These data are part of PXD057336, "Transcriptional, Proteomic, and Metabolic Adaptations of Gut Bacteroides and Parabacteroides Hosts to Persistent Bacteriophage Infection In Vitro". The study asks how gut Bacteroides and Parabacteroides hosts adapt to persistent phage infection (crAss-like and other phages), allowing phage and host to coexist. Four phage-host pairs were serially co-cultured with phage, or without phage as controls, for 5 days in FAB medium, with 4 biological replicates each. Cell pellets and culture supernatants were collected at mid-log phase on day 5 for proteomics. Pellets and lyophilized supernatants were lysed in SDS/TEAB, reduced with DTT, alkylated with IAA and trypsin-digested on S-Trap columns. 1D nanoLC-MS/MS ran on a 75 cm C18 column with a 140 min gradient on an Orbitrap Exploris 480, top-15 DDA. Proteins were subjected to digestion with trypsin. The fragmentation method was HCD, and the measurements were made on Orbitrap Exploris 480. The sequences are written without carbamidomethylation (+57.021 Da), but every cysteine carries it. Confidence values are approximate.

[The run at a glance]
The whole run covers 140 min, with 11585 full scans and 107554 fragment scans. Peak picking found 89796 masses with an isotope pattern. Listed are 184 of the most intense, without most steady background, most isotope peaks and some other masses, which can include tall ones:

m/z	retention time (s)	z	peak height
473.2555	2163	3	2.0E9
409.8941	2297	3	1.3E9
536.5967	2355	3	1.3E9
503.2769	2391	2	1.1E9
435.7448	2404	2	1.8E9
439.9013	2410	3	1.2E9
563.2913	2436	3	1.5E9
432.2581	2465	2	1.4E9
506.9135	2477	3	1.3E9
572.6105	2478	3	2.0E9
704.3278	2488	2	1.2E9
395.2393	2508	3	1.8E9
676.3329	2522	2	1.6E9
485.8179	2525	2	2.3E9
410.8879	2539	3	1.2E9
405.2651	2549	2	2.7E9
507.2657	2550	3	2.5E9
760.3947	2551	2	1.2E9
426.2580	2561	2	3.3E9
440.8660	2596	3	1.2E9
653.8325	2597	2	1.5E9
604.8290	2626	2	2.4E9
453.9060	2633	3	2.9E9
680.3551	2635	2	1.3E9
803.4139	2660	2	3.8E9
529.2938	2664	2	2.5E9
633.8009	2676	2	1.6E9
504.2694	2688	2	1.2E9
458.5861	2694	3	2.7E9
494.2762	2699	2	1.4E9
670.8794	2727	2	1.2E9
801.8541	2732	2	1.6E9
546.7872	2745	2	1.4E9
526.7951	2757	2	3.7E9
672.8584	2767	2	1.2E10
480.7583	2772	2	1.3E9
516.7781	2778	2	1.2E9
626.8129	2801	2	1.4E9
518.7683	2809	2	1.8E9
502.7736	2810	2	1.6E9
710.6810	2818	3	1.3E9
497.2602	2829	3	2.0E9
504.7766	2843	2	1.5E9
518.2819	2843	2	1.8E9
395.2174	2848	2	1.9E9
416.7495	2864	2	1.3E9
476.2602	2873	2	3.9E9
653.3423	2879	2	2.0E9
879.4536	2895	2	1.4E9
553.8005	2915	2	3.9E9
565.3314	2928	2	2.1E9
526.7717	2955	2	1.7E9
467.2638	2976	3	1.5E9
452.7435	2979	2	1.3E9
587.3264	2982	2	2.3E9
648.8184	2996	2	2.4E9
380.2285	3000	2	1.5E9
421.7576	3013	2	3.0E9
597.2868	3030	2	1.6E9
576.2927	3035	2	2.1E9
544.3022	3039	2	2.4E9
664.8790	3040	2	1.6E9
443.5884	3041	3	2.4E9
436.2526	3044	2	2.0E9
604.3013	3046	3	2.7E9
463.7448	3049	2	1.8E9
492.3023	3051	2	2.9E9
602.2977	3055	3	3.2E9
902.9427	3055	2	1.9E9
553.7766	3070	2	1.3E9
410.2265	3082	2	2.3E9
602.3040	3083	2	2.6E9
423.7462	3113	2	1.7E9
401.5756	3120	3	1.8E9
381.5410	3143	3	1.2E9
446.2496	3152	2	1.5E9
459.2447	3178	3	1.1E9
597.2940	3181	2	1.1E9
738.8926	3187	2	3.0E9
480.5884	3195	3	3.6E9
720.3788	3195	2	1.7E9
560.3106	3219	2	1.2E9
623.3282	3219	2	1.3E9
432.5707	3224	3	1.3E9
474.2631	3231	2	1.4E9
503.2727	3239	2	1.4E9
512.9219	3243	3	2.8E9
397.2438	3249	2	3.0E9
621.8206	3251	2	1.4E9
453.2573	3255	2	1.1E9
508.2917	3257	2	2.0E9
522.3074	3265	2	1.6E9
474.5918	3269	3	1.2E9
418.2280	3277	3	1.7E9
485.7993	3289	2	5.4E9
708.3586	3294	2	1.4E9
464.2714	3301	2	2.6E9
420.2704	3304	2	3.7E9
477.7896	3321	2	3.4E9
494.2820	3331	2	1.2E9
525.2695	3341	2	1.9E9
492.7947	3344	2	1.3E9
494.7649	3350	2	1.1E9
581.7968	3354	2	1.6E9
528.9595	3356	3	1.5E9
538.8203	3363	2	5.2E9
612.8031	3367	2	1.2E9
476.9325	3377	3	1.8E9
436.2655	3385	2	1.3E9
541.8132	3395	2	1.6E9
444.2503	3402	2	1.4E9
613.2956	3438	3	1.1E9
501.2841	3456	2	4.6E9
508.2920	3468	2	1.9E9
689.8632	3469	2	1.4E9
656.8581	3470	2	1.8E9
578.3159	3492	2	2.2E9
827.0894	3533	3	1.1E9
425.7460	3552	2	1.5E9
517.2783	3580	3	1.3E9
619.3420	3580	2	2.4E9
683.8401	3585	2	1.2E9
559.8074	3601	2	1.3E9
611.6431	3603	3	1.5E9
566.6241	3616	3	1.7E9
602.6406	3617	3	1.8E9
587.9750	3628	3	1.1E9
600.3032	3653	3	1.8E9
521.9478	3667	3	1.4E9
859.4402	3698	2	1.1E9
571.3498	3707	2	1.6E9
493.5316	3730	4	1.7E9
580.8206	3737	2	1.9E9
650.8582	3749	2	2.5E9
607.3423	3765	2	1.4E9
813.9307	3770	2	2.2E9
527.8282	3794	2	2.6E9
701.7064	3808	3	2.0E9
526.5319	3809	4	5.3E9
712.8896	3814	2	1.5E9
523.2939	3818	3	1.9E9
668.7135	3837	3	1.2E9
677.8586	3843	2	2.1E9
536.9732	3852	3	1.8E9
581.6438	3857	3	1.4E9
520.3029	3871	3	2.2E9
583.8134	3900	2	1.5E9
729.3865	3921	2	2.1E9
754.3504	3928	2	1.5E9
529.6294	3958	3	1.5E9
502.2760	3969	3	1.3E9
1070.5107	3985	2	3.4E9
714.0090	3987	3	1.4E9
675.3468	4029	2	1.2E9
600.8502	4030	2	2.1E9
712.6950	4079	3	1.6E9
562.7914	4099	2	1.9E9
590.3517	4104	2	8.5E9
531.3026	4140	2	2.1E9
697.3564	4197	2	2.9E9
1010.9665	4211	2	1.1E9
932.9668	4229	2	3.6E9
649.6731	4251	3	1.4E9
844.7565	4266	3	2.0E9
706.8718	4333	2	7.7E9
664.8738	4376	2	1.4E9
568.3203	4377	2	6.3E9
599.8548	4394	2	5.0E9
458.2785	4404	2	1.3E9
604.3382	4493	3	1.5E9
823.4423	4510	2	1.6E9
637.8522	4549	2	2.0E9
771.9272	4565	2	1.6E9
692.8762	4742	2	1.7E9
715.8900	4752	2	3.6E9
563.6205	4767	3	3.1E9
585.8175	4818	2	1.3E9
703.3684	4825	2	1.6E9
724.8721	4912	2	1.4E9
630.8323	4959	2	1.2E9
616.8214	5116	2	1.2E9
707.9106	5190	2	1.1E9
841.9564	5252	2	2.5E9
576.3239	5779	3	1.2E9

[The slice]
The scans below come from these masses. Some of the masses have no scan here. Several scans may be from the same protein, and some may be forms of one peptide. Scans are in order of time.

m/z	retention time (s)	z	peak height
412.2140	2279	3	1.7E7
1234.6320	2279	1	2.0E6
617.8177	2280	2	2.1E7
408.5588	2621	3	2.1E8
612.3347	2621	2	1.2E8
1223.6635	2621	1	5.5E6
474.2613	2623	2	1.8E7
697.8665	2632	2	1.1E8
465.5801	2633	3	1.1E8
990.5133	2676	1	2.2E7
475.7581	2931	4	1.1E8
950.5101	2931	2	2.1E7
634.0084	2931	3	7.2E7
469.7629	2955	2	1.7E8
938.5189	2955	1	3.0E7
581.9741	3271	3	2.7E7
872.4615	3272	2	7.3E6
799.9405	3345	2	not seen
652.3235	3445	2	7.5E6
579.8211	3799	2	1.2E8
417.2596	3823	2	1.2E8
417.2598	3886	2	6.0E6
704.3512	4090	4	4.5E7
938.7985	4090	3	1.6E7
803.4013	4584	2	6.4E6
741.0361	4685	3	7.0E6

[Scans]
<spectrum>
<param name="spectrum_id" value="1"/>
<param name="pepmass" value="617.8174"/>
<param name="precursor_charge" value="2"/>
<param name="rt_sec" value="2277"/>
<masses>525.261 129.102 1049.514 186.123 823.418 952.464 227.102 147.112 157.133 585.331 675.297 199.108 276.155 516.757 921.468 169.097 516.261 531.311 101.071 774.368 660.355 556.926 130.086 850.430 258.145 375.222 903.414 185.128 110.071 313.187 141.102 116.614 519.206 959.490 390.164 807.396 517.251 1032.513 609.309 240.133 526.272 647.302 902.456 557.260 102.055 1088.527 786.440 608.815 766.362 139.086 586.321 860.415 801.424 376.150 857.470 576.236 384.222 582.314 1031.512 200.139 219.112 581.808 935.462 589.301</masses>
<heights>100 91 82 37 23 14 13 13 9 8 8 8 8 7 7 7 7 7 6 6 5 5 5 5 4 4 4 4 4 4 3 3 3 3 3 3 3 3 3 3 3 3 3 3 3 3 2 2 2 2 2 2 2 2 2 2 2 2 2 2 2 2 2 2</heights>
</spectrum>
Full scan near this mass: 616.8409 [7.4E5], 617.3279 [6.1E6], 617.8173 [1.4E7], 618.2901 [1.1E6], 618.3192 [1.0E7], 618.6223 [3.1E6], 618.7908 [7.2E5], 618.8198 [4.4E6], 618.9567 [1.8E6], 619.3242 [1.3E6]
Best match: GKPEYEGVVEK
Chance of being right: 99%
From: Dipeptidyl-peptidase (EAJ06_15495, A0A4V1YV67, Bacteroides intestinalis)
Peak annotations: 147.112 is y1, 276.155 is y2, 375.222 is y3, 531.311 is y5, 660.355 is y6, 823.418 is y7, 952.464 is y8, 1049.514 is y9, 525.261 is y9²⁺, 589.301 is y10²⁺, 186.123 is b2, 860.415 is b8, 959.490 is b9, 1088.527 is b10, 129.102 is y1-H2O, 130.086 is y1-NH3, 258.145 is y2-H2O, 1031.512 is y9-H2O, 516.261 is y9-H2O²⁺, 169.097 is b2-NH3, 608.815 is precursor-H2O²⁺, 609.309 is precursor-NH3²⁺, 199.108 is internal PE-CO, 227.102 is internal PE, 390.164 is internal PEY, 519.206 is internal PEYE, 675.297 is internal PEYEGV, 102.055 is imm(E)
Likely co-fragmented peptide: ALQAAM[+15.9949]DKIEK/2 at m/z 617.33, with 185.128 is b2, 313.187 is b3, 384.222 is b4, 850.430 is y7, 921.468 is y8

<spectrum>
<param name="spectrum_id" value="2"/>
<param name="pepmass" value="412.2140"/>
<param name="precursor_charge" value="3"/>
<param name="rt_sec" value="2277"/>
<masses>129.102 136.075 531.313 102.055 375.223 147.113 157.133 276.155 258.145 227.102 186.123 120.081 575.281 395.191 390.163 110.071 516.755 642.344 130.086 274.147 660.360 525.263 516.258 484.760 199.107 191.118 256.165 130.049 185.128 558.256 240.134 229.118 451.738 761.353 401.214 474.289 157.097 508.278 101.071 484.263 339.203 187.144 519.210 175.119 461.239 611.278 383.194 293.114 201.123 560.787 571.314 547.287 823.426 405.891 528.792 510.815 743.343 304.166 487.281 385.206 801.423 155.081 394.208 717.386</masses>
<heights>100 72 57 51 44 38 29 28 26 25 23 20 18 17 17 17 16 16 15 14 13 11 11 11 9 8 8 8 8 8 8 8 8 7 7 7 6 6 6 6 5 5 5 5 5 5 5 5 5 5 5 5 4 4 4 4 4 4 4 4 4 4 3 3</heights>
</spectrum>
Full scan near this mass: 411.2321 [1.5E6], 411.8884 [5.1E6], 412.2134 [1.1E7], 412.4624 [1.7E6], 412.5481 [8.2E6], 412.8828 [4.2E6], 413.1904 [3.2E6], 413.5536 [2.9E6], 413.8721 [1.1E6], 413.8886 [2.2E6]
The same neutral mass as scan 1, at another charge and at about the same time. Recurring here: scan 1's b2, y1, y2, y3, y5, y6 and y9²⁺.
Best match: GKPEYEGVVEK
Chance of being right: 99%
From: Dipeptidyl-peptidase (EAJ06_15495, A0A4V1YV67, Bacteroides intestinalis)
Peak annotations: 147.113 is y1, 276.155 is y2, 375.223 is y3, 474.289 is y4, 531.313 is y5, 660.360 is y6, 525.263 is y9²⁺, 186.123 is b2, 575.281 is b5, 129.102 is y1-H2O, 130.086 is y1-NH3, 258.145 is y2-H2O, 642.344 is y6-H2O, 516.258 is y9-H2O²⁺, 394.208 is b4-H2O, 395.191 is b4-NH3, 558.256 is b5-NH3, 547.287 is a5, 157.097 is internal GV, 199.107 is internal PE-CO, 201.123 is internal VE-CO, 227.102 is internal PE, 229.118 is internal VE, 256.165 is internal GVV, 293.114 is internal EY, 385.206 is internal EGVV, 390.163 is internal PEY, 519.210 is internal PEYE, 102.055 is imm(E), 136.075 is imm(Y)

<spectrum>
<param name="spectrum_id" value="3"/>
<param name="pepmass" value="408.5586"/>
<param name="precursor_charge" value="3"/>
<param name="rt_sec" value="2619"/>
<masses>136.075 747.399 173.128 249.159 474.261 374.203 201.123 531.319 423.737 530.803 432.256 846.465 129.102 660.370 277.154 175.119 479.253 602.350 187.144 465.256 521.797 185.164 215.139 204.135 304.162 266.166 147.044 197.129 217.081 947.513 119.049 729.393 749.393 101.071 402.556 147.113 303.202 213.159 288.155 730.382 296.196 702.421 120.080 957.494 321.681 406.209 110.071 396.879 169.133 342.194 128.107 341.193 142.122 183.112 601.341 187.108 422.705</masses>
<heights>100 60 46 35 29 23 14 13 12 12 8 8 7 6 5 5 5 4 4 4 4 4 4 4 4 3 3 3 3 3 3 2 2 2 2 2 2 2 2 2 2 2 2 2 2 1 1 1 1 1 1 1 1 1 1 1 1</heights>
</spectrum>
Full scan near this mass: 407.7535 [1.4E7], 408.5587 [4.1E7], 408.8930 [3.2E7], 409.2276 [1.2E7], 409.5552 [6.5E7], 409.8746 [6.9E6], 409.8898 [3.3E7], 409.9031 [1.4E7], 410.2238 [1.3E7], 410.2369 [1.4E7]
Best match: YLTVSEVKER
Chance of being right: 99%
From: Dipeptidyl-peptidase (EAJ06_15495, A0A4V1YV67, Bacteroides intestinalis)
Peak annotations: 175.119 is y1, 304.162 is y2, 432.256 is y3, 531.319 is y4, 266.166 is y4²⁺, 660.370 is y5, 747.399 is y6, 374.203 is y6²⁺, 846.465 is y7, 423.737 is y7²⁺, 947.513 is y8, 474.261 is y8²⁺, 530.803 is y9²⁺, 277.154 is b2, 321.681 is y5-H2O²⁺, 729.393 is y6-H2O, 465.256 is y8-H2O²⁺, 521.797 is y9-H2O²⁺, 249.159 is a2, 402.556 is precursor-H2O³⁺, 173.128 is internal TV-CO, 183.112 is internal TV-H2O, 187.108 is internal VS, 187.144 is internal LT-CO, 197.129 is internal LT-H2O, 201.123 is internal TV, 215.139 is internal LT, 217.081 is internal SE, 288.155 is internal TVS, 136.075 is imm(Y)

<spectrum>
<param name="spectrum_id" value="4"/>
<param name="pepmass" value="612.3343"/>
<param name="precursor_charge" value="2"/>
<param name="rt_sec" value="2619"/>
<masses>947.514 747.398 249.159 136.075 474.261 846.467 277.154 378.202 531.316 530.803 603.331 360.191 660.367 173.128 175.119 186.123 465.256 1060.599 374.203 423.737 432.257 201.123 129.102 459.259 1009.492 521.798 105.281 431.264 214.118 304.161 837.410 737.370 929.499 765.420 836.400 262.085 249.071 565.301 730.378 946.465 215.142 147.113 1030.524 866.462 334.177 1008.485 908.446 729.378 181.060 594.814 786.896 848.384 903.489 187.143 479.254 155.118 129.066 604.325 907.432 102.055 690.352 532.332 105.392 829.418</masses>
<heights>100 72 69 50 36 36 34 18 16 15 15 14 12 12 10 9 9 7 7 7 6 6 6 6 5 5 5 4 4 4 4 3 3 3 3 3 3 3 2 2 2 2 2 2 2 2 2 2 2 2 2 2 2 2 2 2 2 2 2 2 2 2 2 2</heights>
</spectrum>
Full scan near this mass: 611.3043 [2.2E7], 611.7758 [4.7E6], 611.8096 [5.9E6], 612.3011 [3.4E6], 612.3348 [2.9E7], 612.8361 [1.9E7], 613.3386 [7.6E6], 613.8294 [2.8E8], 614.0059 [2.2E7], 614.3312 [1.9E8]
Same neutral mass as scan 3, in a different charge state and at about the same time. Recurring here: scan 3's y5, y6, y6²⁺, y7, y7²⁺, y8, y8²⁺ and y9²⁺.
Best match: YLTVSEVKER
Chance of being right: 99%
From: Dipeptidyl-peptidase (EAJ06_15495, A0A4V1YV67, Bacteroides intestinalis)
Peak annotations: 175.119 is y1, 304.161 is y2, 432.257 is y3, 660.367 is y5, 747.398 is y6, 374.203 is y6²⁺, 846.467 is y7, 423.737 is y7²⁺, 947.514 is y8, 474.261 is y8²⁺, 1060.599 is y9, 530.803 is y9²⁺, 277.154 is b2, 378.202 is b3, 730.378 is y6-NH3, 929.499 is y8-H2O, 465.256 is y8-H2O²⁺, 521.798 is y9-H2O²⁺, 360.191 is b3-H2O, 459.259 is b4-H2O, 903.489 is b8-NH3, 249.159 is a2, 603.331 is precursor-H2O²⁺, 173.128 is internal TV-CO, 201.123 is internal TV, 102.055 is imm(E), 136.075 is imm(Y)

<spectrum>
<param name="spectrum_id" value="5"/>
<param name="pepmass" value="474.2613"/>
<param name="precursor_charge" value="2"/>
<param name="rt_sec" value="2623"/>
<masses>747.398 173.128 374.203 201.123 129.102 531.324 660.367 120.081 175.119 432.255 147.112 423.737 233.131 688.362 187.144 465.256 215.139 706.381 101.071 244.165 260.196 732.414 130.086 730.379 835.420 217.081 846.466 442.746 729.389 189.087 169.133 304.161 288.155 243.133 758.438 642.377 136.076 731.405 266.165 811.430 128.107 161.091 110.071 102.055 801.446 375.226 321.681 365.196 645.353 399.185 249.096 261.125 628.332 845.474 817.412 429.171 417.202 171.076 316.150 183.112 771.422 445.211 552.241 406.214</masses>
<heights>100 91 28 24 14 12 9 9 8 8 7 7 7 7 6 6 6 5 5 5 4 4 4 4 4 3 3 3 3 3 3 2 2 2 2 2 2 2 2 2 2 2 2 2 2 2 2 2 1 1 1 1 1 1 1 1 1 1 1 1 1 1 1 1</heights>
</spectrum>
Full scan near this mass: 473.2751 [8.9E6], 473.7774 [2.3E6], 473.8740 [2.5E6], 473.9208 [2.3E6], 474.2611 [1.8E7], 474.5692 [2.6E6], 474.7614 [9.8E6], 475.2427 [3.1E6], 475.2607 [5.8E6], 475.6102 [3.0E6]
Relative to scan 3, this peptide measures about 276.15 Da lighter. Recurring here: that scan's y3, y4, y4²⁺, y5, y6, y6²⁺, y7 and y7²⁺.
Best match: TVSEVKER
Chance of being right: 99%
From: Dipeptidyl-peptidase (EAJ06_15495, A0A4V1YV67, Bacteroides intestinalis)
Peak annotations: 175.119 is y1, 304.161 is y2, 432.255 is y3, 531.324 is y4, 266.165 is y4²⁺, 660.367 is y5, 747.398 is y6, 374.203 is y6²⁺, 846.466 is y7, 423.737 is y7²⁺, 201.123 is b2, 288.155 is b3, 321.681 is y5-H2O²⁺, 729.389 is y6-H2O, 730.379 is y6-NH3, 365.196 is y6-H2O²⁺, 183.112 is b2-H2O, 399.185 is b4-H2O, 173.128 is a2, 465.256 is precursor-H2O²⁺, 189.087 is internal SE-CO, 217.081 is internal SE, 316.150 is internal VSE, 102.055 is imm(E)

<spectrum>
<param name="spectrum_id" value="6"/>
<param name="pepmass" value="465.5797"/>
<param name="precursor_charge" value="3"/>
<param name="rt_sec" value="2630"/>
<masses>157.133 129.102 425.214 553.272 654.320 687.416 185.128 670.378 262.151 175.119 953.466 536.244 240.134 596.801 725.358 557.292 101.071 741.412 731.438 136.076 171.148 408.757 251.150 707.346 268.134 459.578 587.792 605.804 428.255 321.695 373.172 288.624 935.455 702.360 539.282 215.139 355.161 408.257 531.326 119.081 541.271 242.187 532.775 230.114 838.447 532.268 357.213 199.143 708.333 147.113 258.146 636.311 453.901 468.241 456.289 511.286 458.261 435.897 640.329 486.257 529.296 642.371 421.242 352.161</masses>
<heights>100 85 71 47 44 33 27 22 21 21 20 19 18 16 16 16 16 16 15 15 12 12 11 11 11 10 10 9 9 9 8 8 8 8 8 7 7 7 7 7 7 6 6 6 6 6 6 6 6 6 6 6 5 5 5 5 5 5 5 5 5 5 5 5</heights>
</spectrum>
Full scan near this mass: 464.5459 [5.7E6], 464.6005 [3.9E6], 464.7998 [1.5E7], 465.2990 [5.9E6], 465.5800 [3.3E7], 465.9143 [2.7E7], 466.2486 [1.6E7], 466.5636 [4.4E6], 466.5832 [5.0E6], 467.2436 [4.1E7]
Best match: AIEKDLATQYSR
Chance of being right: 50%
Alternatives: AIEKDIATQYSR 50%
From: Dipeptidyl-peptidase (EAJ06_15495, A0A4V1YV67, Bacteroides intestinalis)
Peak annotations for the leading candidate: 175.119 is y1, 262.151 is y2, 425.214 is y3, 553.272 is y4, 654.320 is y5, 725.358 is y6, 838.447 is y7, 953.466 is y8, 605.804 is y10²⁺, 185.128 is b2, 557.292 is b5, 670.378 is b6, 741.412 is b7, 536.244 is y4-NH3, 268.134 is y4-H2O²⁺, 636.311 is y5-H2O, 707.346 is y6-H2O, 708.333 is y6-NH3, 935.455 is y8-H2O, 532.775 is y9-NH3²⁺, 596.801 is y10-H2O²⁺, 539.282 is b5-H2O, 157.133 is a2, 529.296 is a5, 459.578 is precursor-H2O³⁺, 230.114 is internal TQ, 240.134 is internal EK-H2O, 258.146 is internal EK, 355.161 is internal EKD-H2O, 357.213 is internal KDL, 373.172 is internal EKD, 486.257 is internal IEKD, 101.071 is imm(Q), 136.076 is imm(Y)

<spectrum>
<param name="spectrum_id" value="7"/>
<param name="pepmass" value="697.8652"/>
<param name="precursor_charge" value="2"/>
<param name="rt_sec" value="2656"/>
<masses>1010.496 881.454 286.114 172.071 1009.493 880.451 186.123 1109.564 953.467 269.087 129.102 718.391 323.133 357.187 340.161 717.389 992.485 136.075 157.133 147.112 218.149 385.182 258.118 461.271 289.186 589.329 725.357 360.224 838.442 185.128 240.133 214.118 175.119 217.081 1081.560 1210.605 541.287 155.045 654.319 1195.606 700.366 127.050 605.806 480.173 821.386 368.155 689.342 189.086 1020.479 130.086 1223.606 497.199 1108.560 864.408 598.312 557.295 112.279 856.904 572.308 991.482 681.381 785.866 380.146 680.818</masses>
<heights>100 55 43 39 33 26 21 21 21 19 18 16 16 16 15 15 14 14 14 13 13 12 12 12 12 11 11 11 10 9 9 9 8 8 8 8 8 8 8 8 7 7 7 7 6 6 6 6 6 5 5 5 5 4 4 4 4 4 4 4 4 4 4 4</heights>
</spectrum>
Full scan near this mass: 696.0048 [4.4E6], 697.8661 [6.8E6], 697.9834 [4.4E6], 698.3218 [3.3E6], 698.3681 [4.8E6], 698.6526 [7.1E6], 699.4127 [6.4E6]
Best match: AIEKDLATQYSR
Chance of being right: 50%
Alternatives: AIEKDIATQYSR 50%
From: Dipeptidyl-peptidase (EAJ06_15495, A0A4V1YV67, Bacteroides intestinalis)
Peak annotations for the leading candidate: 175.119 is y1, 654.319 is y5, 725.357 is y6, 838.442 is y7, 953.467 is y8, 1081.560 is y9, 541.287 is y9²⁺, 1210.605 is y10, 605.806 is y10²⁺, 185.128 is b2, 557.295 is b5, 157.133 is a2, 136.075 is imm(Y)

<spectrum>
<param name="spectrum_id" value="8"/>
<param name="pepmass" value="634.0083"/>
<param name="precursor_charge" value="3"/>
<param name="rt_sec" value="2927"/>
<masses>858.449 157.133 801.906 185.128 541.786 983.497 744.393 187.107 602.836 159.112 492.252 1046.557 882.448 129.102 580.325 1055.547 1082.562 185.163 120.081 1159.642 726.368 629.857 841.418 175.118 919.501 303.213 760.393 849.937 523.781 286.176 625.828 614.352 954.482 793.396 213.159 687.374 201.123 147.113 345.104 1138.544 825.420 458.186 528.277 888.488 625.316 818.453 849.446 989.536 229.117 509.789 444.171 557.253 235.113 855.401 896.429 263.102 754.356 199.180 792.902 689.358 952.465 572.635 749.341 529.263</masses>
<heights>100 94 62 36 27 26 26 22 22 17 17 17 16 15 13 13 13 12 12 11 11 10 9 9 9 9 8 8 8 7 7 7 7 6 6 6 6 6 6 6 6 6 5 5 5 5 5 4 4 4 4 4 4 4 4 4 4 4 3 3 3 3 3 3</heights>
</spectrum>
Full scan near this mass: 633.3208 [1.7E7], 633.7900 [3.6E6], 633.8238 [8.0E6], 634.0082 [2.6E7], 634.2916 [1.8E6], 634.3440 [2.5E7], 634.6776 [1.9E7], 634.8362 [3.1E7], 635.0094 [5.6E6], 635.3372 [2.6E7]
Best match: AIIDNDVLGTKAEQEKR
Chance of being right: 99%
From: Dipeptidyl-peptidase (EAJ06_15495, A0A4V1YV67, Bacteroides intestinalis)
Peak annotations: 175.118 is y1, 303.213 is y2, 689.358 is y5, 760.393 is y6, 888.488 is y7, 989.536 is y8, 1046.557 is y9, 523.781 is y9²⁺, 1159.642 is y10, 580.325 is y10²⁺, 629.857 is y11²⁺, 687.374 is y12²⁺, 744.393 is y13²⁺, 801.906 is y14²⁺, 858.449 is y15²⁺, 572.635 is y15³⁺, 185.128 is b2, 792.902 is y14-H2O²⁺, 793.396 is y14-NH3²⁺, 849.446 is y15-H2O²⁺, 849.937 is y15-NH3²⁺, 726.368 is b14-NH3²⁺, 157.133 is a2, 185.163 is internal VL-CO, 201.123 is internal ID-CO, 213.159 is internal VL, 229.117 is internal ID, 345.104 is internal DND, 444.171 is internal DNDV, 458.186 is internal IDND
Likely co-fragmented peptide: SVVTGVEM[+15.9949]FRK/2 at m/z 634.83, with 147.113 is y1, 187.107 is b2, 286.176 is b3, 882.448 is y7, 983.497 is y8, 1082.562 is y9

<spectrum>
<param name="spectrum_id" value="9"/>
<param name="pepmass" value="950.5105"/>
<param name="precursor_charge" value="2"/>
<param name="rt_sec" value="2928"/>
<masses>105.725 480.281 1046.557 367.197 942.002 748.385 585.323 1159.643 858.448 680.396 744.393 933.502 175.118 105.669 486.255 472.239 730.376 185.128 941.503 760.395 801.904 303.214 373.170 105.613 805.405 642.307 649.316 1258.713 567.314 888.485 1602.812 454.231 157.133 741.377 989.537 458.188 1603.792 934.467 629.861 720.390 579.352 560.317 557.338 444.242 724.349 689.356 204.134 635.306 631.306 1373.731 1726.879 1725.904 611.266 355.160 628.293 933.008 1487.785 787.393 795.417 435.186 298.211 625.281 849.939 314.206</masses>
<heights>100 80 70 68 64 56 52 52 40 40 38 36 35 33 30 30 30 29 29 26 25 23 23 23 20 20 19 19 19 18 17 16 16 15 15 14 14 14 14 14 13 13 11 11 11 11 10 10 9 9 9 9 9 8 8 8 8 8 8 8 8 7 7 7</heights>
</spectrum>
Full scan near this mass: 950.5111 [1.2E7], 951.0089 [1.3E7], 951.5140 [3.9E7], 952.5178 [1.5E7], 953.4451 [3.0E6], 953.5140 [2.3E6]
Same neutral mass as scan 8, in a different charge state and at about the same time. The peaks in common include scan 8's y7, y8, y9, y10, y11²⁺, y13²⁺, y14²⁺ and y15²⁺.
Best match: AIIDNDVLGTKAEQEKR
Chance of being right: 99%
From: Dipeptidyl-peptidase (EAJ06_15495, A0A4V1YV67, Bacteroides intestinalis)
Peak annotations: 175.118 is y1, 303.214 is y2, 560.317 is y4, 689.356 is y5, 760.395 is y6, 888.485 is y7, 989.537 is y8, 1046.557 is y9, 1159.643 is y10, 1258.713 is y11, 629.861 is y11²⁺, 1373.731 is y12, 1487.785 is y13, 744.393 is y13²⁺, 1602.812 is y14, 801.904 is y14²⁺, 858.448 is y15²⁺, 185.128 is b2, 298.211 is b3, 642.307 is b6, 741.377 is b7, 1725.904 is b16, 849.939 is y15-NH3²⁺, 625.281 is b6-NH3, 724.349 is b7-NH3, 157.133 is a2, 941.503 is precursor-H2O²⁺, 942.002 is precursor-NH3²⁺, 458.188 is internal IDND

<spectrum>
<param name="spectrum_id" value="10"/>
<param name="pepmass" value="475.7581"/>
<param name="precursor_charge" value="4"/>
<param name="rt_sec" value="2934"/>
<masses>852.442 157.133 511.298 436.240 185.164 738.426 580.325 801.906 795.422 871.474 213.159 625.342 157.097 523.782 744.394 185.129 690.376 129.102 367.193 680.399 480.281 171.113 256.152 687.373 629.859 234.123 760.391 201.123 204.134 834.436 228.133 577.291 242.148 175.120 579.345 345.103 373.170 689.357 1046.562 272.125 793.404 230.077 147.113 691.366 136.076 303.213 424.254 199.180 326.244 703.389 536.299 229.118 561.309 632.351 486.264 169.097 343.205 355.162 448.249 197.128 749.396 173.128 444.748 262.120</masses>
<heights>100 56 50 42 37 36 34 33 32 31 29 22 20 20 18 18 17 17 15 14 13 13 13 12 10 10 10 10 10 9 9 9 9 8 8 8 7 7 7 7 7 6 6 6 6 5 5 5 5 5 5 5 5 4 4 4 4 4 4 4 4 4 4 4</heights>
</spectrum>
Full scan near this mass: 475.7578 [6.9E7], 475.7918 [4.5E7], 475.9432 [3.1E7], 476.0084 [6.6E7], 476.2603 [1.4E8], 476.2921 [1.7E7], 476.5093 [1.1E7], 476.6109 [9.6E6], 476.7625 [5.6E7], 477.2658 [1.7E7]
Same neutral mass as scan 8, in a different charge state and at about the same time. Recurring here: that scan's y6, y9, y9²⁺, y10²⁺, y11²⁺, y12²⁺, y13²⁺ and y14²⁺.
Best match: AIIDNDVLGTKAEQEKR
Chance of being right: 99%
From: Dipeptidyl-peptidase (EAJ06_15495, A0A4V1YV67, Bacteroides intestinalis)
Peak annotations: 175.120 is y1, 303.213 is y2, 689.357 is y5, 760.391 is y6, 444.748 is y7²⁺, 1046.562 is y9, 523.782 is y9²⁺, 580.325 is y10²⁺, 629.859 is y11²⁺, 687.373 is y12²⁺, 744.394 is y13²⁺, 801.906 is y14²⁺, 185.129 is b2, 436.240 is y7-NH3²⁺, 486.264 is y8-H2O²⁺, 157.133 is a2, 345.103 is internal DND
Likely co-fragmented peptide: VGDTVLYGK/2 at m/z 476.26, with 147.113 is y1, 157.097 is b2, 204.134 is y2, 272.125 is b3, 373.170 is b4, 480.281 is y4, 680.399 is y6, 795.422 is y7, 852.442 is y8

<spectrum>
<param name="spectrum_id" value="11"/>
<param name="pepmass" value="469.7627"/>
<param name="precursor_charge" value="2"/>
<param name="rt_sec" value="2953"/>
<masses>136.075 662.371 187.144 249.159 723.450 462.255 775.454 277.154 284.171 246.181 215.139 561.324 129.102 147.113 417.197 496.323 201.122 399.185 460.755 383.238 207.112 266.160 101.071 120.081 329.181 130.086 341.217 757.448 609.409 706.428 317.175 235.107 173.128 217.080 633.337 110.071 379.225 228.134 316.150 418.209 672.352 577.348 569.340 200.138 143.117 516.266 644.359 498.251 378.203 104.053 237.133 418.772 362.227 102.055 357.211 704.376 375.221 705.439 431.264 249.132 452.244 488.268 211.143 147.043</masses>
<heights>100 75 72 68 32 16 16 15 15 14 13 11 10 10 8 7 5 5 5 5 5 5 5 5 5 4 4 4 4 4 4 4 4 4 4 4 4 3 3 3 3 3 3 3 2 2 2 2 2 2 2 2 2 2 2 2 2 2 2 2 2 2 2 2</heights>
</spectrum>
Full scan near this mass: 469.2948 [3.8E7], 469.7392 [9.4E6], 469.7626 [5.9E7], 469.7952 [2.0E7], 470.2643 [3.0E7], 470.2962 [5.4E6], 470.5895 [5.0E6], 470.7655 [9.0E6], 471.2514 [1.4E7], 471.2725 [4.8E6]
Relative to scan 3, this peptide measures about 285.14 Da lighter. Recurring here: that scan's b2. Shifted by that mass: that scan's y3 to 147.113 (y1 here), y4 to 246.181 (y2 here), y5 to 375.221 (y3 here), y6 to 462.255 (y4 here), y7 to 561.324 (y5 here).
Best match: YLTVSEVK
Chance of being right: 99%
From: Dipeptidyl-peptidase (EAJ06_15495, A0A4V1YV67, Bacteroides intestinalis)
Peak annotations: 147.113 is y1, 246.181 is y2, 375.221 is y3, 462.255 is y4, 561.324 is y5, 662.371 is y6, 775.454 is y7, 277.154 is b2, 378.203 is b3, 129.102 is y1-H2O, 130.086 is y1-NH3, 357.211 is y3-H2O, 644.359 is y6-H2O, 757.448 is y7-H2O, 379.225 is y7-H2O²⁺, 249.159 is a2, 460.755 is precursor-H2O²⁺, 173.128 is internal TV-CO, 201.122 is internal TV, 217.080 is internal SE, 316.150 is internal VSE, 417.197 is internal TVSE, 102.055 is imm(E), 136.075 is imm(Y)
Likely co-fragmented peptide: TINILVHK/2 at m/z 469.29, with 215.139 is b2, 284.171 is y2, 329.181 is b3, 383.238 is y3, 496.323 is y4, 609.409 is y5, 723.450 is y6

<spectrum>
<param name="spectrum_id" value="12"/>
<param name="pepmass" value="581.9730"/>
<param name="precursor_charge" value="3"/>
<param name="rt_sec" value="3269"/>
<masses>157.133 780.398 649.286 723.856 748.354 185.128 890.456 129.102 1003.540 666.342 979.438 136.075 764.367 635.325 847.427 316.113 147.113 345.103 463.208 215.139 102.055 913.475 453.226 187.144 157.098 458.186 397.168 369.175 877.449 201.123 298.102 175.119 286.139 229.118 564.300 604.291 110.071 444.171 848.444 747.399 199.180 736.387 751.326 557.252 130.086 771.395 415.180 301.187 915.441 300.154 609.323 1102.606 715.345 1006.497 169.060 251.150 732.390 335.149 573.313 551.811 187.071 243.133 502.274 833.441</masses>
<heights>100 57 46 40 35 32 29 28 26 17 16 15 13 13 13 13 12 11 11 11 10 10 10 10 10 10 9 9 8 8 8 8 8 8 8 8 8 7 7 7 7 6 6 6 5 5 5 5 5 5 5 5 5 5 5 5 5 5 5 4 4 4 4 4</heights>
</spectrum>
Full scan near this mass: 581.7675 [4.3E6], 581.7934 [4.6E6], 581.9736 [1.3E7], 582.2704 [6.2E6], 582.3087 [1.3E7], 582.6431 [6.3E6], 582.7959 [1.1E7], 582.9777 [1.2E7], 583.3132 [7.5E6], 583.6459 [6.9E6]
Against scan 8, this peptide measures about 156.11 Da lighter. Shared peaks include that scan's b2. Moved by the same mass: that scan's y2 to 147.113 (y1 here), y6 to 604.291 (y5 here), y7 to 732.390 (y6 here), y8 to 833.441 (y7 here), y9 to 890.456 (y8 here).
Best match: AIIDNDVLGTKAEQEK
Chance of being right: 99%
From: Dipeptidyl-peptidase (EAJ06_15495, A0A4V1YV67, Bacteroides intestinalis)
Peak annotations: 147.113 is y1, 604.291 is y5, 732.390 is y6, 833.441 is y7, 890.456 is y8, 1003.540 is y9, 502.274 is y9²⁺, 1102.606 is y10, 551.811 is y10²⁺, 609.323 is y11²⁺, 666.342 is y12²⁺, 723.856 is y13²⁺, 780.398 is y14²⁺, 185.128 is b2, 129.102 is y1-H2O, 130.086 is y1-NH3, 715.345 is y13-NH3²⁺, 771.395 is y14-H2O²⁺, 157.133 is a2, 201.123 is internal ID-CO, 229.118 is internal ID, 301.187 is internal TKA, 345.103 is internal DND, 444.171 is internal DNDV, 458.186 is internal IDND, 102.055 is imm(E)
Likely co-fragmented peptide: EGEVVWQCR/2 at m/z 581.77, with 175.119 is y1, 187.071 is b2, 316.113 is b3, 335.149 is y2, 415.180 is b4, 463.208 is y3, 649.286 is y4, 748.354 is y5, 847.427 is y6

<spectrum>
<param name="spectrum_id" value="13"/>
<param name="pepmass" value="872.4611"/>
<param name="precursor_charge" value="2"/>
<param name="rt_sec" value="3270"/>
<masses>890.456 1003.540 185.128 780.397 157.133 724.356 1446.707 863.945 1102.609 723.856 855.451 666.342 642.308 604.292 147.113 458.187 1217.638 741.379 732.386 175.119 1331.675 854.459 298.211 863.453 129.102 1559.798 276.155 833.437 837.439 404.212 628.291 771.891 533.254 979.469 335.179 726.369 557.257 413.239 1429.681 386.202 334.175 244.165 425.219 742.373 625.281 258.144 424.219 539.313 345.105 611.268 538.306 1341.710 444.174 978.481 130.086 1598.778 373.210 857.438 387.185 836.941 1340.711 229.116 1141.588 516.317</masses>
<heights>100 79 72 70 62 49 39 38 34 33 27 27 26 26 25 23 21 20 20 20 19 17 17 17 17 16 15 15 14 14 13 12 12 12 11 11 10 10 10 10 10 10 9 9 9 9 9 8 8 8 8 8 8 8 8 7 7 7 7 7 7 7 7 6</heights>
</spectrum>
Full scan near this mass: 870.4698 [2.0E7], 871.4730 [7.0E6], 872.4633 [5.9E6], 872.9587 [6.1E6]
Same neutral mass as scan 12, in a different charge state and at about the same time. Recurring here: scan 12's y6, y7, y8, y9, y10, y12²⁺, y13²⁺ and y14²⁺.
Best match: AIIDNDVLGTKAEQEK
Chance of being right: 99%
From: Dipeptidyl-peptidase (EAJ06_15495, A0A4V1YV67, Bacteroides intestinalis)
Peak annotations: 147.113 is y1, 276.155 is y2, 404.212 is y3, 533.254 is y4, 604.292 is y5, 732.386 is y6, 833.437 is y7, 890.456 is y8, 1003.540 is y9, 1102.609 is y10, 1217.638 is y11, 1331.675 is y12, 666.342 is y12²⁺, 1446.707 is y13, 723.856 is y13²⁺, 1559.798 is y14, 780.397 is y14²⁺, 836.941 is y15²⁺, 185.128 is b2, 298.211 is b3, 413.239 is b4, 642.308 is b6, 741.379 is b7, 854.459 is b8, 1340.711 is b13, 129.102 is y1-H2O, 130.086 is y1-NH3, 258.144 is y2-H2O, 386.202 is y3-H2O, 387.185 is y3-NH3, 1429.681 is y13-NH3, 771.891 is y14-NH3²⁺, 625.281 is b6-NH3, 724.356 is b7-NH3, 837.439 is b8-NH3, 726.369 is b14-NH3²⁺, 157.133 is a2, 863.453 is precursor-H2O²⁺, 863.945 is precursor-NH3²⁺, 229.116 is internal ID, 345.105 is internal DND, 444.174 is internal DNDV, 458.187 is internal IDND, 1341.710 is b13 iso1

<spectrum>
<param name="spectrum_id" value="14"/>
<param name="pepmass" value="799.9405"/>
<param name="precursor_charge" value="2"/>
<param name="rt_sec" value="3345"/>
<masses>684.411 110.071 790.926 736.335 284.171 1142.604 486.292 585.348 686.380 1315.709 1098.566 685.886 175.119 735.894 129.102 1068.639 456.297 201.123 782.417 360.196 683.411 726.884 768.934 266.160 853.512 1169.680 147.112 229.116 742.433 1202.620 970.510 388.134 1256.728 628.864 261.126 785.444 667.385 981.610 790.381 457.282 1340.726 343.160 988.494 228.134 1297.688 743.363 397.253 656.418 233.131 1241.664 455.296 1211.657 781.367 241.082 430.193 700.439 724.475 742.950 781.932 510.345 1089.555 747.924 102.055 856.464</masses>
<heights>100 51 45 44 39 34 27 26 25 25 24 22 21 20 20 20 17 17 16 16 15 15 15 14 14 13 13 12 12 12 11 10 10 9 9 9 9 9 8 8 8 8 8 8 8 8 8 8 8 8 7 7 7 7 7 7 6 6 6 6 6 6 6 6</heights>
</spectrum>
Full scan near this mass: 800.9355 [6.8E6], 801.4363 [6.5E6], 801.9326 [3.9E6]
Best match: DLNSTSKELTLLHK
Chance of being right: 99%
From: Dipeptidyl-peptidase (EAJ06_15495, A0A4V1YV67, Bacteroides intestinalis)
Peak annotations: 147.112 is y1, 284.171 is y2, 397.253 is y3, 510.345 is y4, 724.475 is y6, 853.512 is y7, 981.610 is y8, 1068.639 is y9, 1169.680 is y10, 585.348 is y10²⁺, 1256.728 is y11, 628.864 is y11²⁺, 685.886 is y12²⁺, 742.433 is y13²⁺, 229.116 is b2, 343.160 is b3, 430.193 is b4, 988.494 is b9, 1089.555 is b10, 1202.620 is b11, 1315.709 is b12, 726.884 is b13²⁺, 129.102 is y1-H2O, 266.160 is y2-H2O, 1297.688 is b12-H2O, 201.123 is a2, 790.926 is precursor-H2O²⁺, 228.134 is internal LN, 102.055 is imm(E), 110.071 is imm(H)

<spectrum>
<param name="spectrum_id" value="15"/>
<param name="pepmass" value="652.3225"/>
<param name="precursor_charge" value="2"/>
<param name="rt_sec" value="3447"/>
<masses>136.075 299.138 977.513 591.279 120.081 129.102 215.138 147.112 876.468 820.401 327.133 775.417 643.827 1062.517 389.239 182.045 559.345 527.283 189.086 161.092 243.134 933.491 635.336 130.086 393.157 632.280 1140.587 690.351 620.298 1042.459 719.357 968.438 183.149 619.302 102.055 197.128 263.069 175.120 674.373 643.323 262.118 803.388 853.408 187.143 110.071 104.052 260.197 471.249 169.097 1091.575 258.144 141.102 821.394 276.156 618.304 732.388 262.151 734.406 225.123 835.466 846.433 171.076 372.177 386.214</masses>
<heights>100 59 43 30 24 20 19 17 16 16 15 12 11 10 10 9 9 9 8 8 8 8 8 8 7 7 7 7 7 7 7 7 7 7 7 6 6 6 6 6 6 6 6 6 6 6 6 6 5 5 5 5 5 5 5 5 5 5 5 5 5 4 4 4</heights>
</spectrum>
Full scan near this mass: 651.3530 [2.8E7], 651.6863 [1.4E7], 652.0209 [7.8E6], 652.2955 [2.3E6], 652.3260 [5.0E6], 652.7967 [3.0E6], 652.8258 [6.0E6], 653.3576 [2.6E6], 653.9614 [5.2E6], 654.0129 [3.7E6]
Best match: YYTTTDGILEK
Chance of being right: 99%
From: Dipeptidyl-peptidase (EAJ06_15495, A0A4V1YV67, Bacteroides intestinalis)
Peak annotations: 147.112 is y1, 276.156 is y2, 389.239 is y3, 559.345 is y5, 674.373 is y6, 775.417 is y7, 876.468 is y8, 977.513 is y9, 1140.587 is y10, 327.133 is b2, 129.102 is y1-H2O, 130.086 is y1-NH3, 258.144 is y2-H2O, 299.138 is a2, 643.323 is precursor-H2O²⁺, 215.138 is internal LE-CO, 225.123 is internal LE-H2O, 243.134 is internal LE, 102.055 is imm(E), 136.075 is imm(Y)
Likely co-fragmented peptide: TSFDYVPEM[+15.9949]AK/2 at m/z 652.29, with 189.086 is b2, 591.279 is y5, 690.351 is y6, 853.408 is y7, 968.438 is y8

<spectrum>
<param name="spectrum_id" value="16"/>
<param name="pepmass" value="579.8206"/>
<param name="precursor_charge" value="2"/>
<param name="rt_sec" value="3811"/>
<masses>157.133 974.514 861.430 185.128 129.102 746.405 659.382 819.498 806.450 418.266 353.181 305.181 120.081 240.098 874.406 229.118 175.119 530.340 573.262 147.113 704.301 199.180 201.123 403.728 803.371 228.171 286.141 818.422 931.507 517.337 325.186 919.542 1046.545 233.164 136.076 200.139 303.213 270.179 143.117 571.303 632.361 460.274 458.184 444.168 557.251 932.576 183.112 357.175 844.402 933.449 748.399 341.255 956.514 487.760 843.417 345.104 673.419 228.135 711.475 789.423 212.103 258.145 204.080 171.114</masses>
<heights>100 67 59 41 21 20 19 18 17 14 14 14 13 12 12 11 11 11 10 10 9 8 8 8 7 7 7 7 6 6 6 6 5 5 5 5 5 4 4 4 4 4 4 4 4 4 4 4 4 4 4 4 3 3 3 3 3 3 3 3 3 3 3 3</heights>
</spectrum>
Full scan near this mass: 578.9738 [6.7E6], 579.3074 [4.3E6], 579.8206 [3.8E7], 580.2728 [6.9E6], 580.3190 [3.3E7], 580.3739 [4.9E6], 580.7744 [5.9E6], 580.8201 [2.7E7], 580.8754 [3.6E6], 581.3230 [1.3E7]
Relative to scan 12, this peptide measures about 585.27 Da lighter. Recurring here: that scan's b2 and y1. Moved by the same mass, divided by the ion's charge: scan 12's y8 to 305.181 (y3 here), y9 to 418.266 (y4 here), y10 to 517.337 (y5 here), y14²⁺ to 487.760 (y9²⁺ here).
Best match: AIIDNDVLGTK
Chance of being right: 99%
From: Dipeptidyl-peptidase (EAJ06_15495, A0A4V1YV67, Bacteroides intestinalis)
Peak annotations: 147.113 is y1, 305.181 is y3, 418.266 is y4, 517.337 is y5, 632.361 is y6, 746.405 is y7, 861.430 is y8, 974.514 is y9, 487.760 is y9²⁺, 185.128 is b2, 129.102 is y1-H2O, 843.417 is y8-H2O, 844.402 is y8-NH3, 157.133 is a2, 571.303 is precursor-NH3²⁺, 143.117 is internal LG-CO, 171.114 is internal LG, 201.123 is internal ID-CO, 229.118 is internal ID, 270.179 is internal VLG, 345.104 is internal DND, 458.184 is internal IDND
Likely co-fragmented peptide: DGIAVMPDADR/2 at m/z 580.27, with 175.119 is y1, 286.141 is b3, 357.175 is b4, 573.262 is y5, 704.301 is y6, 803.371 is y7, 874.406 is y8

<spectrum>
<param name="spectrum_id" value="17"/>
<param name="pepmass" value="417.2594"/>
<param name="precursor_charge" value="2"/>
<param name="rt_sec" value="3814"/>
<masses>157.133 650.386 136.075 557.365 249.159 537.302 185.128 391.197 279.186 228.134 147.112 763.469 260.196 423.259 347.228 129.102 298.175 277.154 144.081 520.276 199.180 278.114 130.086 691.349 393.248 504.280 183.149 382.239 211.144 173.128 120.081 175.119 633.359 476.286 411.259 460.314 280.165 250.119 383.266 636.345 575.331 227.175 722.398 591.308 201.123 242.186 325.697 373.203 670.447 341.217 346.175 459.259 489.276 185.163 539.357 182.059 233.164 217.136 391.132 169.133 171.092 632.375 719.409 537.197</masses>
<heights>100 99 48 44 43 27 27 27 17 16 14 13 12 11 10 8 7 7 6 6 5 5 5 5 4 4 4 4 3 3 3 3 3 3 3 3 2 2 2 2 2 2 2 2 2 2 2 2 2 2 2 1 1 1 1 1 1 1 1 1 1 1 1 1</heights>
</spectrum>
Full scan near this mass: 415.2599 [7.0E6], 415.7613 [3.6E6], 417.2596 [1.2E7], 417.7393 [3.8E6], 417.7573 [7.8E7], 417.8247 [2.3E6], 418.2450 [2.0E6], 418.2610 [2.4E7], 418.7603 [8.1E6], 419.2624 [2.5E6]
Best match: YLPISIK
Chance of being right: 95%
From: Dipeptidyl-peptidase (EAJ06_15495, A0A4V1YV67, Bacteroides intestinalis)
Peak annotations: 147.112 is y1, 260.196 is y2, 347.228 is y3, 460.314 is y4, 557.365 is y5, 279.186 is y5²⁺, 670.447 is y6, 277.154 is b2, 129.102 is y1-H2O, 130.086 is y1-NH3, 242.186 is y2-H2O, 539.357 is y5-H2O, 249.159 is a2, 280.165 is internal PIS-H2O, 298.175 is internal PIS, 411.259 is internal LPIS, 136.075 is imm(Y)

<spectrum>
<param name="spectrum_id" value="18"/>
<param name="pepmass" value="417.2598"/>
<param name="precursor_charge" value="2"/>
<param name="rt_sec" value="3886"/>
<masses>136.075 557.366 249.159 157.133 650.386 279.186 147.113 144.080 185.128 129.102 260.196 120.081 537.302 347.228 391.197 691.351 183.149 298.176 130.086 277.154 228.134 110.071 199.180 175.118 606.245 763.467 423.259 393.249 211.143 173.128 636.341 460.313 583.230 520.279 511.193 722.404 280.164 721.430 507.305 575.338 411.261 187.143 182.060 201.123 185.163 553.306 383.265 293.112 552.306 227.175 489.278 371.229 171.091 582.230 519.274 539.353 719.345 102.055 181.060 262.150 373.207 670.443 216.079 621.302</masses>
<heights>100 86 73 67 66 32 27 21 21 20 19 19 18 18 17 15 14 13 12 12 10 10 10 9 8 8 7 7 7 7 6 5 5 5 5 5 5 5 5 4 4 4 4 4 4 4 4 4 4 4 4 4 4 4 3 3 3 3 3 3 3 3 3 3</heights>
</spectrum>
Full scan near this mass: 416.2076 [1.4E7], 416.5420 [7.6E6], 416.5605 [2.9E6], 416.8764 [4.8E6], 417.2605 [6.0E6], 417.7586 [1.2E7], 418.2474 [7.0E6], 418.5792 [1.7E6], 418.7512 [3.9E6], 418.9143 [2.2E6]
Same precursor as scan 17. Recurring here: that scan's b2, y1, y2, y3, y4, y5, y5²⁺ and y6.
Best match: YLPISIK
Chance of being right: 95%
From: Dipeptidyl-peptidase (EAJ06_15495, A0A4V1YV67, Bacteroides intestinalis)
Peak annotations: 147.113 is y1, 260.196 is y2, 347.228 is y3, 460.313 is y4, 557.366 is y5, 279.186 is y5²⁺, 670.443 is y6, 277.154 is b2, 129.102 is y1-H2O, 130.086 is y1-NH3, 539.353 is y5-H2O, 249.159 is a2, 173.128 is internal IS-CO, 183.149 is internal LP-CO, 201.123 is internal IS, 211.143 is internal LP, 280.164 is internal PIS-H2O, 298.176 is internal PIS, 411.261 is internal LPIS, 136.075 is imm(Y)

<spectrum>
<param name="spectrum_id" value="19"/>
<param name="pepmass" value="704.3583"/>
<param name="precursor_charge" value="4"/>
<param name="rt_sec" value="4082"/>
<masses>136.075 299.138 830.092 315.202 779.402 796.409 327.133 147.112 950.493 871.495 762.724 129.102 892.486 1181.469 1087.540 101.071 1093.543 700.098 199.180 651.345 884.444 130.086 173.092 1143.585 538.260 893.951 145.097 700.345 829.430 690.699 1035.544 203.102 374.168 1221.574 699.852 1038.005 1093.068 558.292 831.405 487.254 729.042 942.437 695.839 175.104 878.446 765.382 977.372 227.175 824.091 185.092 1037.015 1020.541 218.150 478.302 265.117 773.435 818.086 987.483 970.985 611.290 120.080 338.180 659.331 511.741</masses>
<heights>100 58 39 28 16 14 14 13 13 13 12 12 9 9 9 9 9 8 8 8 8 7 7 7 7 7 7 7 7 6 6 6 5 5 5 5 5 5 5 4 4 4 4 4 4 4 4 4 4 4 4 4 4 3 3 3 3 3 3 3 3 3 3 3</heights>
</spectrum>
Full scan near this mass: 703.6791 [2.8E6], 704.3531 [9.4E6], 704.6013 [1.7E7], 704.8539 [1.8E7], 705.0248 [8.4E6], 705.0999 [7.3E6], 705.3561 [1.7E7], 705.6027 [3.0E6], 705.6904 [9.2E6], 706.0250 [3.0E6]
Best match: YYTTTDGILEKENPEDREFVVPAK
Chance of being right: 90%
From: Dipeptidyl-peptidase (EAJ06_15495, A0A4V1YV67, Bacteroides intestinalis)
Peak annotations: 147.112 is y1, 218.150 is y2, 315.202 is y3, 765.382 is y13²⁺, 829.430 is y14²⁺, 893.951 is y15²⁺, 950.493 is y16²⁺, 1035.544 is y18²⁺, 690.699 is y18³⁺, 1093.068 is y19²⁺, 729.042 is y19³⁺, 1143.585 is y20²⁺, 762.724 is y20³⁺, 796.409 is y21³⁺, 830.092 is y22³⁺, 884.444 is y23³⁺, 327.133 is b2, 129.102 is y1-H2O, 130.086 is y1-NH3, 299.138 is a2, 699.852 is precursor-H2O⁴⁺, 700.098 is precursor-NH3⁴⁺, 185.092 is internal TT-H2O, 199.180 is internal IL-CO, 203.102 is internal TT, 227.175 is internal IL, 265.117 is internal YT, 120.080 is imm(F), 136.075 is imm(Y), 700.345 is precursor-NH3⁴⁺ iso1
Likely co-fragmented peptide: TALDKSYQDAQIQLAEYR/3 at m/z 705.02, with 173.092 is b2, 338.180 is y2, 538.260 is y4, 651.345 is y5, 779.402 is y6, 892.486 is y7, 1020.541 is y8, 1221.574 is b11

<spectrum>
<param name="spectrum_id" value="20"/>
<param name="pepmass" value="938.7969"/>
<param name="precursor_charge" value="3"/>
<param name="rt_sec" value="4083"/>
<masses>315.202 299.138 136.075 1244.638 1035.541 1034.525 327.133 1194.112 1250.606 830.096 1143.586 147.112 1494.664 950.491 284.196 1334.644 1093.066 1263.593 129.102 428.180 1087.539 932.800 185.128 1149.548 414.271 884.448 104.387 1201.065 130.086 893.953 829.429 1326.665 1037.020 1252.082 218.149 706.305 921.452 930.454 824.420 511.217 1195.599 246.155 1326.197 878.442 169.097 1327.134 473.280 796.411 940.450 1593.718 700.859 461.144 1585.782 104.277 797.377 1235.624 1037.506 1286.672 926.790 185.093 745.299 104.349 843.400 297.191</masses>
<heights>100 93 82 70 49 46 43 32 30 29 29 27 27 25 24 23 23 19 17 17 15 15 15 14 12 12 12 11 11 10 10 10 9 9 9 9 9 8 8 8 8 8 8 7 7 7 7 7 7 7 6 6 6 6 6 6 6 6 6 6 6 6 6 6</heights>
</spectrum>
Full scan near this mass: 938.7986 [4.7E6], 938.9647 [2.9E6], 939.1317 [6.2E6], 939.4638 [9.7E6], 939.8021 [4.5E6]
Same neutral mass as scan 19, at another charge and at about the same time. Shared peaks include that scan's y14²⁺, y15²⁺, y16²⁺, y18²⁺, y19²⁺, y20²⁺, y21³⁺ and y23³⁺.
Best match: YYTTTDGILEKENPEDREFVVPAK
Chance of being right: 99%
From: Dipeptidyl-peptidase (EAJ06_15495, A0A4V1YV67, Bacteroides intestinalis)
Peak annotations: 147.112 is y1, 218.149 is y2, 315.202 is y3, 414.271 is y4, 473.280 is y8²⁺, 1286.672 is y11, 700.859 is y12²⁺, 829.429 is y14²⁺, 893.953 is y15²⁺, 950.491 is y16²⁺, 1035.541 is y18²⁺, 1093.066 is y19²⁺, 1143.586 is y20²⁺, 1194.112 is y21²⁺, 796.411 is y21³⁺, 1244.638 is y22²⁺, 884.448 is y23³⁺, 327.133 is b2, 428.180 is b3, 745.299 is b6, 1201.065 is b20²⁺, 1250.606 is b21²⁺, 1334.644 is b23²⁺, 129.102 is y1-H2O, 130.086 is y1-NH3, 297.191 is y3-H2O, 1235.624 is y22-H2O²⁺, 511.217 is b4-H2O, 299.138 is a2, 932.800 is precursor-H2O³⁺, 169.097 is internal PA, 136.075 is imm(Y)
Likely co-fragmented peptide: IAVVCANDPNTEYAIAR/2 at m/z 938.96, with 185.128 is b2, 246.155 is y2, 284.196 is b3, 843.400 is b8, 940.450 is b9, 1034.525 is y9, 1149.548 is y10, 1263.593 is y11, 1494.664 is y13

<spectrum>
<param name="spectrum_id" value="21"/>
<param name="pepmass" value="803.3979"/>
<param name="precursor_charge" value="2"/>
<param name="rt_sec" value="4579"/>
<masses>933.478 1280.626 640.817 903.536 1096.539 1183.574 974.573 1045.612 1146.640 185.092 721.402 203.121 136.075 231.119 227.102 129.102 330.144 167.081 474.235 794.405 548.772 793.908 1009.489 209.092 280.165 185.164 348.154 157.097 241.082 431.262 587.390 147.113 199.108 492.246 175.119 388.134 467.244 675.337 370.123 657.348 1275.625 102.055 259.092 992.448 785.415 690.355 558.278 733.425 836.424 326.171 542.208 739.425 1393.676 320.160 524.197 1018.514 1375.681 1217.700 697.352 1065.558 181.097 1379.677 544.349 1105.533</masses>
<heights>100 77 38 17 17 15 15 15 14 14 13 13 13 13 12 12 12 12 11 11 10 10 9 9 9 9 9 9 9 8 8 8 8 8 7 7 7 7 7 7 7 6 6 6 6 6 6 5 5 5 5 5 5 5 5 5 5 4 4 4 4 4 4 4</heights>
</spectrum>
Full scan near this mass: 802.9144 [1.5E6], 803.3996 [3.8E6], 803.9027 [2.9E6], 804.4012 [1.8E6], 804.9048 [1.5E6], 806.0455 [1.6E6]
Best match: EPVPSYPDANFTIR
Chance of being right: 99%
From: Dipeptidyl-peptidase (EAJ06_15495, A0A4V1YV67, Bacteroides intestinalis)
Peak annotations: 175.119 is y1, 721.402 is y6, 836.424 is y7, 933.478 is y8, 467.244 is y8²⁺, 1096.539 is y9, 548.772 is y9²⁺, 1183.574 is y10, 1280.626 is y11, 640.817 is y11²⁺, 690.355 is y12²⁺, 227.102 is b2, 326.171 is b3, 209.092 is b2-H2O, 492.246 is b5-H2O, 102.055 is a1, 199.108 is a2, 157.097 is internal PS-CO, 167.081 is internal PS-H2O, 185.092 is internal PS, 330.144 is internal PSY-H2O, 348.154 is internal PSY, 136.075 is imm(Y)

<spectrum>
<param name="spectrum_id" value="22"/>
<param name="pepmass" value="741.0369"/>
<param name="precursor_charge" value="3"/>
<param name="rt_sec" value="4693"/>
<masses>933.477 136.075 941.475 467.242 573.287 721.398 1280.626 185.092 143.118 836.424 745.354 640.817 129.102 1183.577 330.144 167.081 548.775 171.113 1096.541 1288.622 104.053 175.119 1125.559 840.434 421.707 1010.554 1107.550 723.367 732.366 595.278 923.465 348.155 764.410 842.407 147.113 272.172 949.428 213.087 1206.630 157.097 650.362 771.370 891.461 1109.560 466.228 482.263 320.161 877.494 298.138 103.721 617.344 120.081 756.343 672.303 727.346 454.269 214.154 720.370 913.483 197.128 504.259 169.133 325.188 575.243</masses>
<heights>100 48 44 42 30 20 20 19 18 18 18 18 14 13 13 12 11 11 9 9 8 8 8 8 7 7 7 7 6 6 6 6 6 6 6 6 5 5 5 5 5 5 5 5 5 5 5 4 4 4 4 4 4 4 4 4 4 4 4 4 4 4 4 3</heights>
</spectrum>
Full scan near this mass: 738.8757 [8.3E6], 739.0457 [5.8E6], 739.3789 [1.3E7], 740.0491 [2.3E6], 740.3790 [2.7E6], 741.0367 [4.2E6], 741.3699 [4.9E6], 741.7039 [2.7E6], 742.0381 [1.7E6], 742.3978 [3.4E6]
Compared with scan 21, this peptide measures about 615.31 Da heavier. Shared peaks include scan 21's y7, y8, y8²⁺, y9, y9²⁺, y10, y11 and y11²⁺. Moved by the same mass: scan 21's b2 to 842.407 (b8 here), b3 to 941.475 (b9 here).
Best match: GLGEMKEPVPSYPDANFTIR
Chance of being right: 99%
From: Dipeptidyl-peptidase (EAJ06_15495, A0A4V1YV67, Bacteroides intestinalis)
Peak annotations: 175.119 is y1, 650.362 is y5, 721.398 is y6, 836.424 is y7, 933.477 is y8, 467.242 is y8²⁺, 1096.541 is y9, 548.775 is y9²⁺, 1183.577 is y10, 1280.626 is y11, 640.817 is y11²⁺, 171.113 is b2, 745.354 is b7, 842.407 is b8, 421.707 is b8²⁺, 941.475 is b9, 1125.559 is b11, 1288.622 is b12, 727.346 is b7-H2O, 923.465 is b9-H2O, 1107.550 is b11-H2O, 143.118 is a2, 913.483 is a9, 157.097 is internal PS-CO, 167.081 is internal PS-H2O, 169.133 is internal PV-CO, 185.092 is internal PS, 197.128 is internal PV, 213.087 is internal PD, 330.144 is internal PSY-H2O, 348.155 is internal PSY, 454.269 is internal KEPV, 104.053 is imm(M), 120.081 is imm(F), 136.075 is imm(Y)

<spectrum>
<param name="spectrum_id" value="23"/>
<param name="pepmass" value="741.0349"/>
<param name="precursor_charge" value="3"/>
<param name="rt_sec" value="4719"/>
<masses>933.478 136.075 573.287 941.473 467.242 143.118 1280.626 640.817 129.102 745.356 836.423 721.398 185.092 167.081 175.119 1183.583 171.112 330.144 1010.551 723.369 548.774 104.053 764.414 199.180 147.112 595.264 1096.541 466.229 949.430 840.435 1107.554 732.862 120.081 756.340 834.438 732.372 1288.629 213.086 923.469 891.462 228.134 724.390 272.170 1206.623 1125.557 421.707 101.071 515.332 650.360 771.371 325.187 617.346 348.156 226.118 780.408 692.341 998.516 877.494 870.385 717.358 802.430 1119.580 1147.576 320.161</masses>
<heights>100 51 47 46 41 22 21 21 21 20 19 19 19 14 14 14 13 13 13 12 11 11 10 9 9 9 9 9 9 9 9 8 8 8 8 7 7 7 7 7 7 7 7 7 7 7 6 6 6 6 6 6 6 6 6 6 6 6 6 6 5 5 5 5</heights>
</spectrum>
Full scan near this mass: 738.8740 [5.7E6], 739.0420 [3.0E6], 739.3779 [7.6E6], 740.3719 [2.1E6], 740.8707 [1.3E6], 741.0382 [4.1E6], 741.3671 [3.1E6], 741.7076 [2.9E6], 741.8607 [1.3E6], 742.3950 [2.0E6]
The same precursor as scan 22 and at about the same time. Shared peaks include scan 22's y7, y8, y8²⁺, y9, y9²⁺, y10, y11 and y11²⁺.
Best match: GLGEMKEPVPSYPDANFTIR
Chance of being right: 99%
From: Dipeptidyl-peptidase (EAJ06_15495, A0A4V1YV67, Bacteroides intestinalis)
Peak annotations: 175.119 is y1, 650.360 is y5, 721.398 is y6, 836.423 is y7, 933.478 is y8, 467.242 is y8²⁺, 1096.541 is y9, 548.774 is y9²⁺, 1183.583 is y10, 1280.626 is y11, 640.817 is y11²⁺, 171.112 is b2, 228.134 is b3, 745.356 is b7, 421.707 is b8²⁺, 941.473 is b9, 1125.557 is b11, 1288.629 is b12, 923.469 is b9-H2O, 1107.554 is b11-H2O, 143.118 is a2, 717.358 is a7, 167.081 is internal PS-H2O, 185.092 is internal PS, 213.086 is internal PD, 330.144 is internal PSY-H2O, 348.156 is internal PSY, 104.053 is imm(M), 120.081 is imm(F), 136.075 is imm(Y)

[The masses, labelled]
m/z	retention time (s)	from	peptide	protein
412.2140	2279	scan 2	GKPEYEGVVEK	Dipeptidyl-peptidase (A0A4V1YV67)
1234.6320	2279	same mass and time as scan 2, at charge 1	GKPEYEGVVEK	Dipeptidyl-peptidase (A0A4V1YV67)
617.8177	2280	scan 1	GKPEYEGVVEK	Dipeptidyl-peptidase (A0A4V1YV67)
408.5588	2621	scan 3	YLTVSEVKER	Dipeptidyl-peptidase (A0A4V1YV67)
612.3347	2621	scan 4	YLTVSEVKER	Dipeptidyl-peptidase (A0A4V1YV67)
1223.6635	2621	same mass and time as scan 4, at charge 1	YLTVSEVKER	Dipeptidyl-peptidase (A0A4V1YV67)
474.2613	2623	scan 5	TVSEVKER	Dipeptidyl-peptidase (A0A4V1YV67)
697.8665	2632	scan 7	AIEKDLATQYSR (I or L uncertain)	Dipeptidyl-peptidase (A0A4V1YV67)
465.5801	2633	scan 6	AIEKDLATQYSR (I or L uncertain)	Dipeptidyl-peptidase (A0A4V1YV67)
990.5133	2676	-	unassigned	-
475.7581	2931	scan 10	AIIDNDVLGTKAEQEKR	Dipeptidyl-peptidase (A0A4V1YV67)
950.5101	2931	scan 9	AIIDNDVLGTKAEQEKR	Dipeptidyl-peptidase (A0A4V1YV67)
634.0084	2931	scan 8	AIIDNDVLGTKAEQEKR	Dipeptidyl-peptidase (A0A4V1YV67)
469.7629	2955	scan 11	YLTVSEVK	Dipeptidyl-peptidase (A0A4V1YV67)
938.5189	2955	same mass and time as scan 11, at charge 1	YLTVSEVK	Dipeptidyl-peptidase (A0A4V1YV67)
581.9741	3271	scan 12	AIIDNDVLGTKAEQEK	Dipeptidyl-peptidase (A0A4V1YV67)
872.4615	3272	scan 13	AIIDNDVLGTKAEQEK	Dipeptidyl-peptidase (A0A4V1YV67)
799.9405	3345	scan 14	DLNSTSKELTLLHK	Dipeptidyl-peptidase (A0A4V1YV67)
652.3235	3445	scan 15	YYTTTDGILEK	Dipeptidyl-peptidase (A0A4V1YV67)
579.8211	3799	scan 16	AIIDNDVLGTK	Dipeptidyl-peptidase (A0A4V1YV67)
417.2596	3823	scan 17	YLPISIK	Dipeptidyl-peptidase (A0A4V1YV67)
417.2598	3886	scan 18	YLPISIK	Dipeptidyl-peptidase (A0A4V1YV67)
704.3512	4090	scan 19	YYTTTDGILEKENPEDREFVVPAK	Dipeptidyl-peptidase (A0A4V1YV67)
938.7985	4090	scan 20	YYTTTDGILEKENPEDREFVVPAK	Dipeptidyl-peptidase (A0A4V1YV67)
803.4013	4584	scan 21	EPVPSYPDANFTIR	Dipeptidyl-peptidase (A0A4V1YV67)
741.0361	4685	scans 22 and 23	GLGEMKEPVPSYPDANFTIR	Dipeptidyl-peptidase (A0A4V1YV67)

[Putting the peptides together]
- Scans 1, 2, 3, 4, 5, 6, 7, 8, 9, 10, 11, 12, 13, 14, 15, 16, 17, 18, 19, 20, 21, 22 and 23: 14 peptides of Dipeptidyl-peptidase (EAJ06_15495, A0A4V1YV67, Bacteroides intestinalis). These scans cover residues 233-239, 259-268, 321-337, 344-354, 493-504, 516-529, 534-553 and 572-595 of its 695 residues.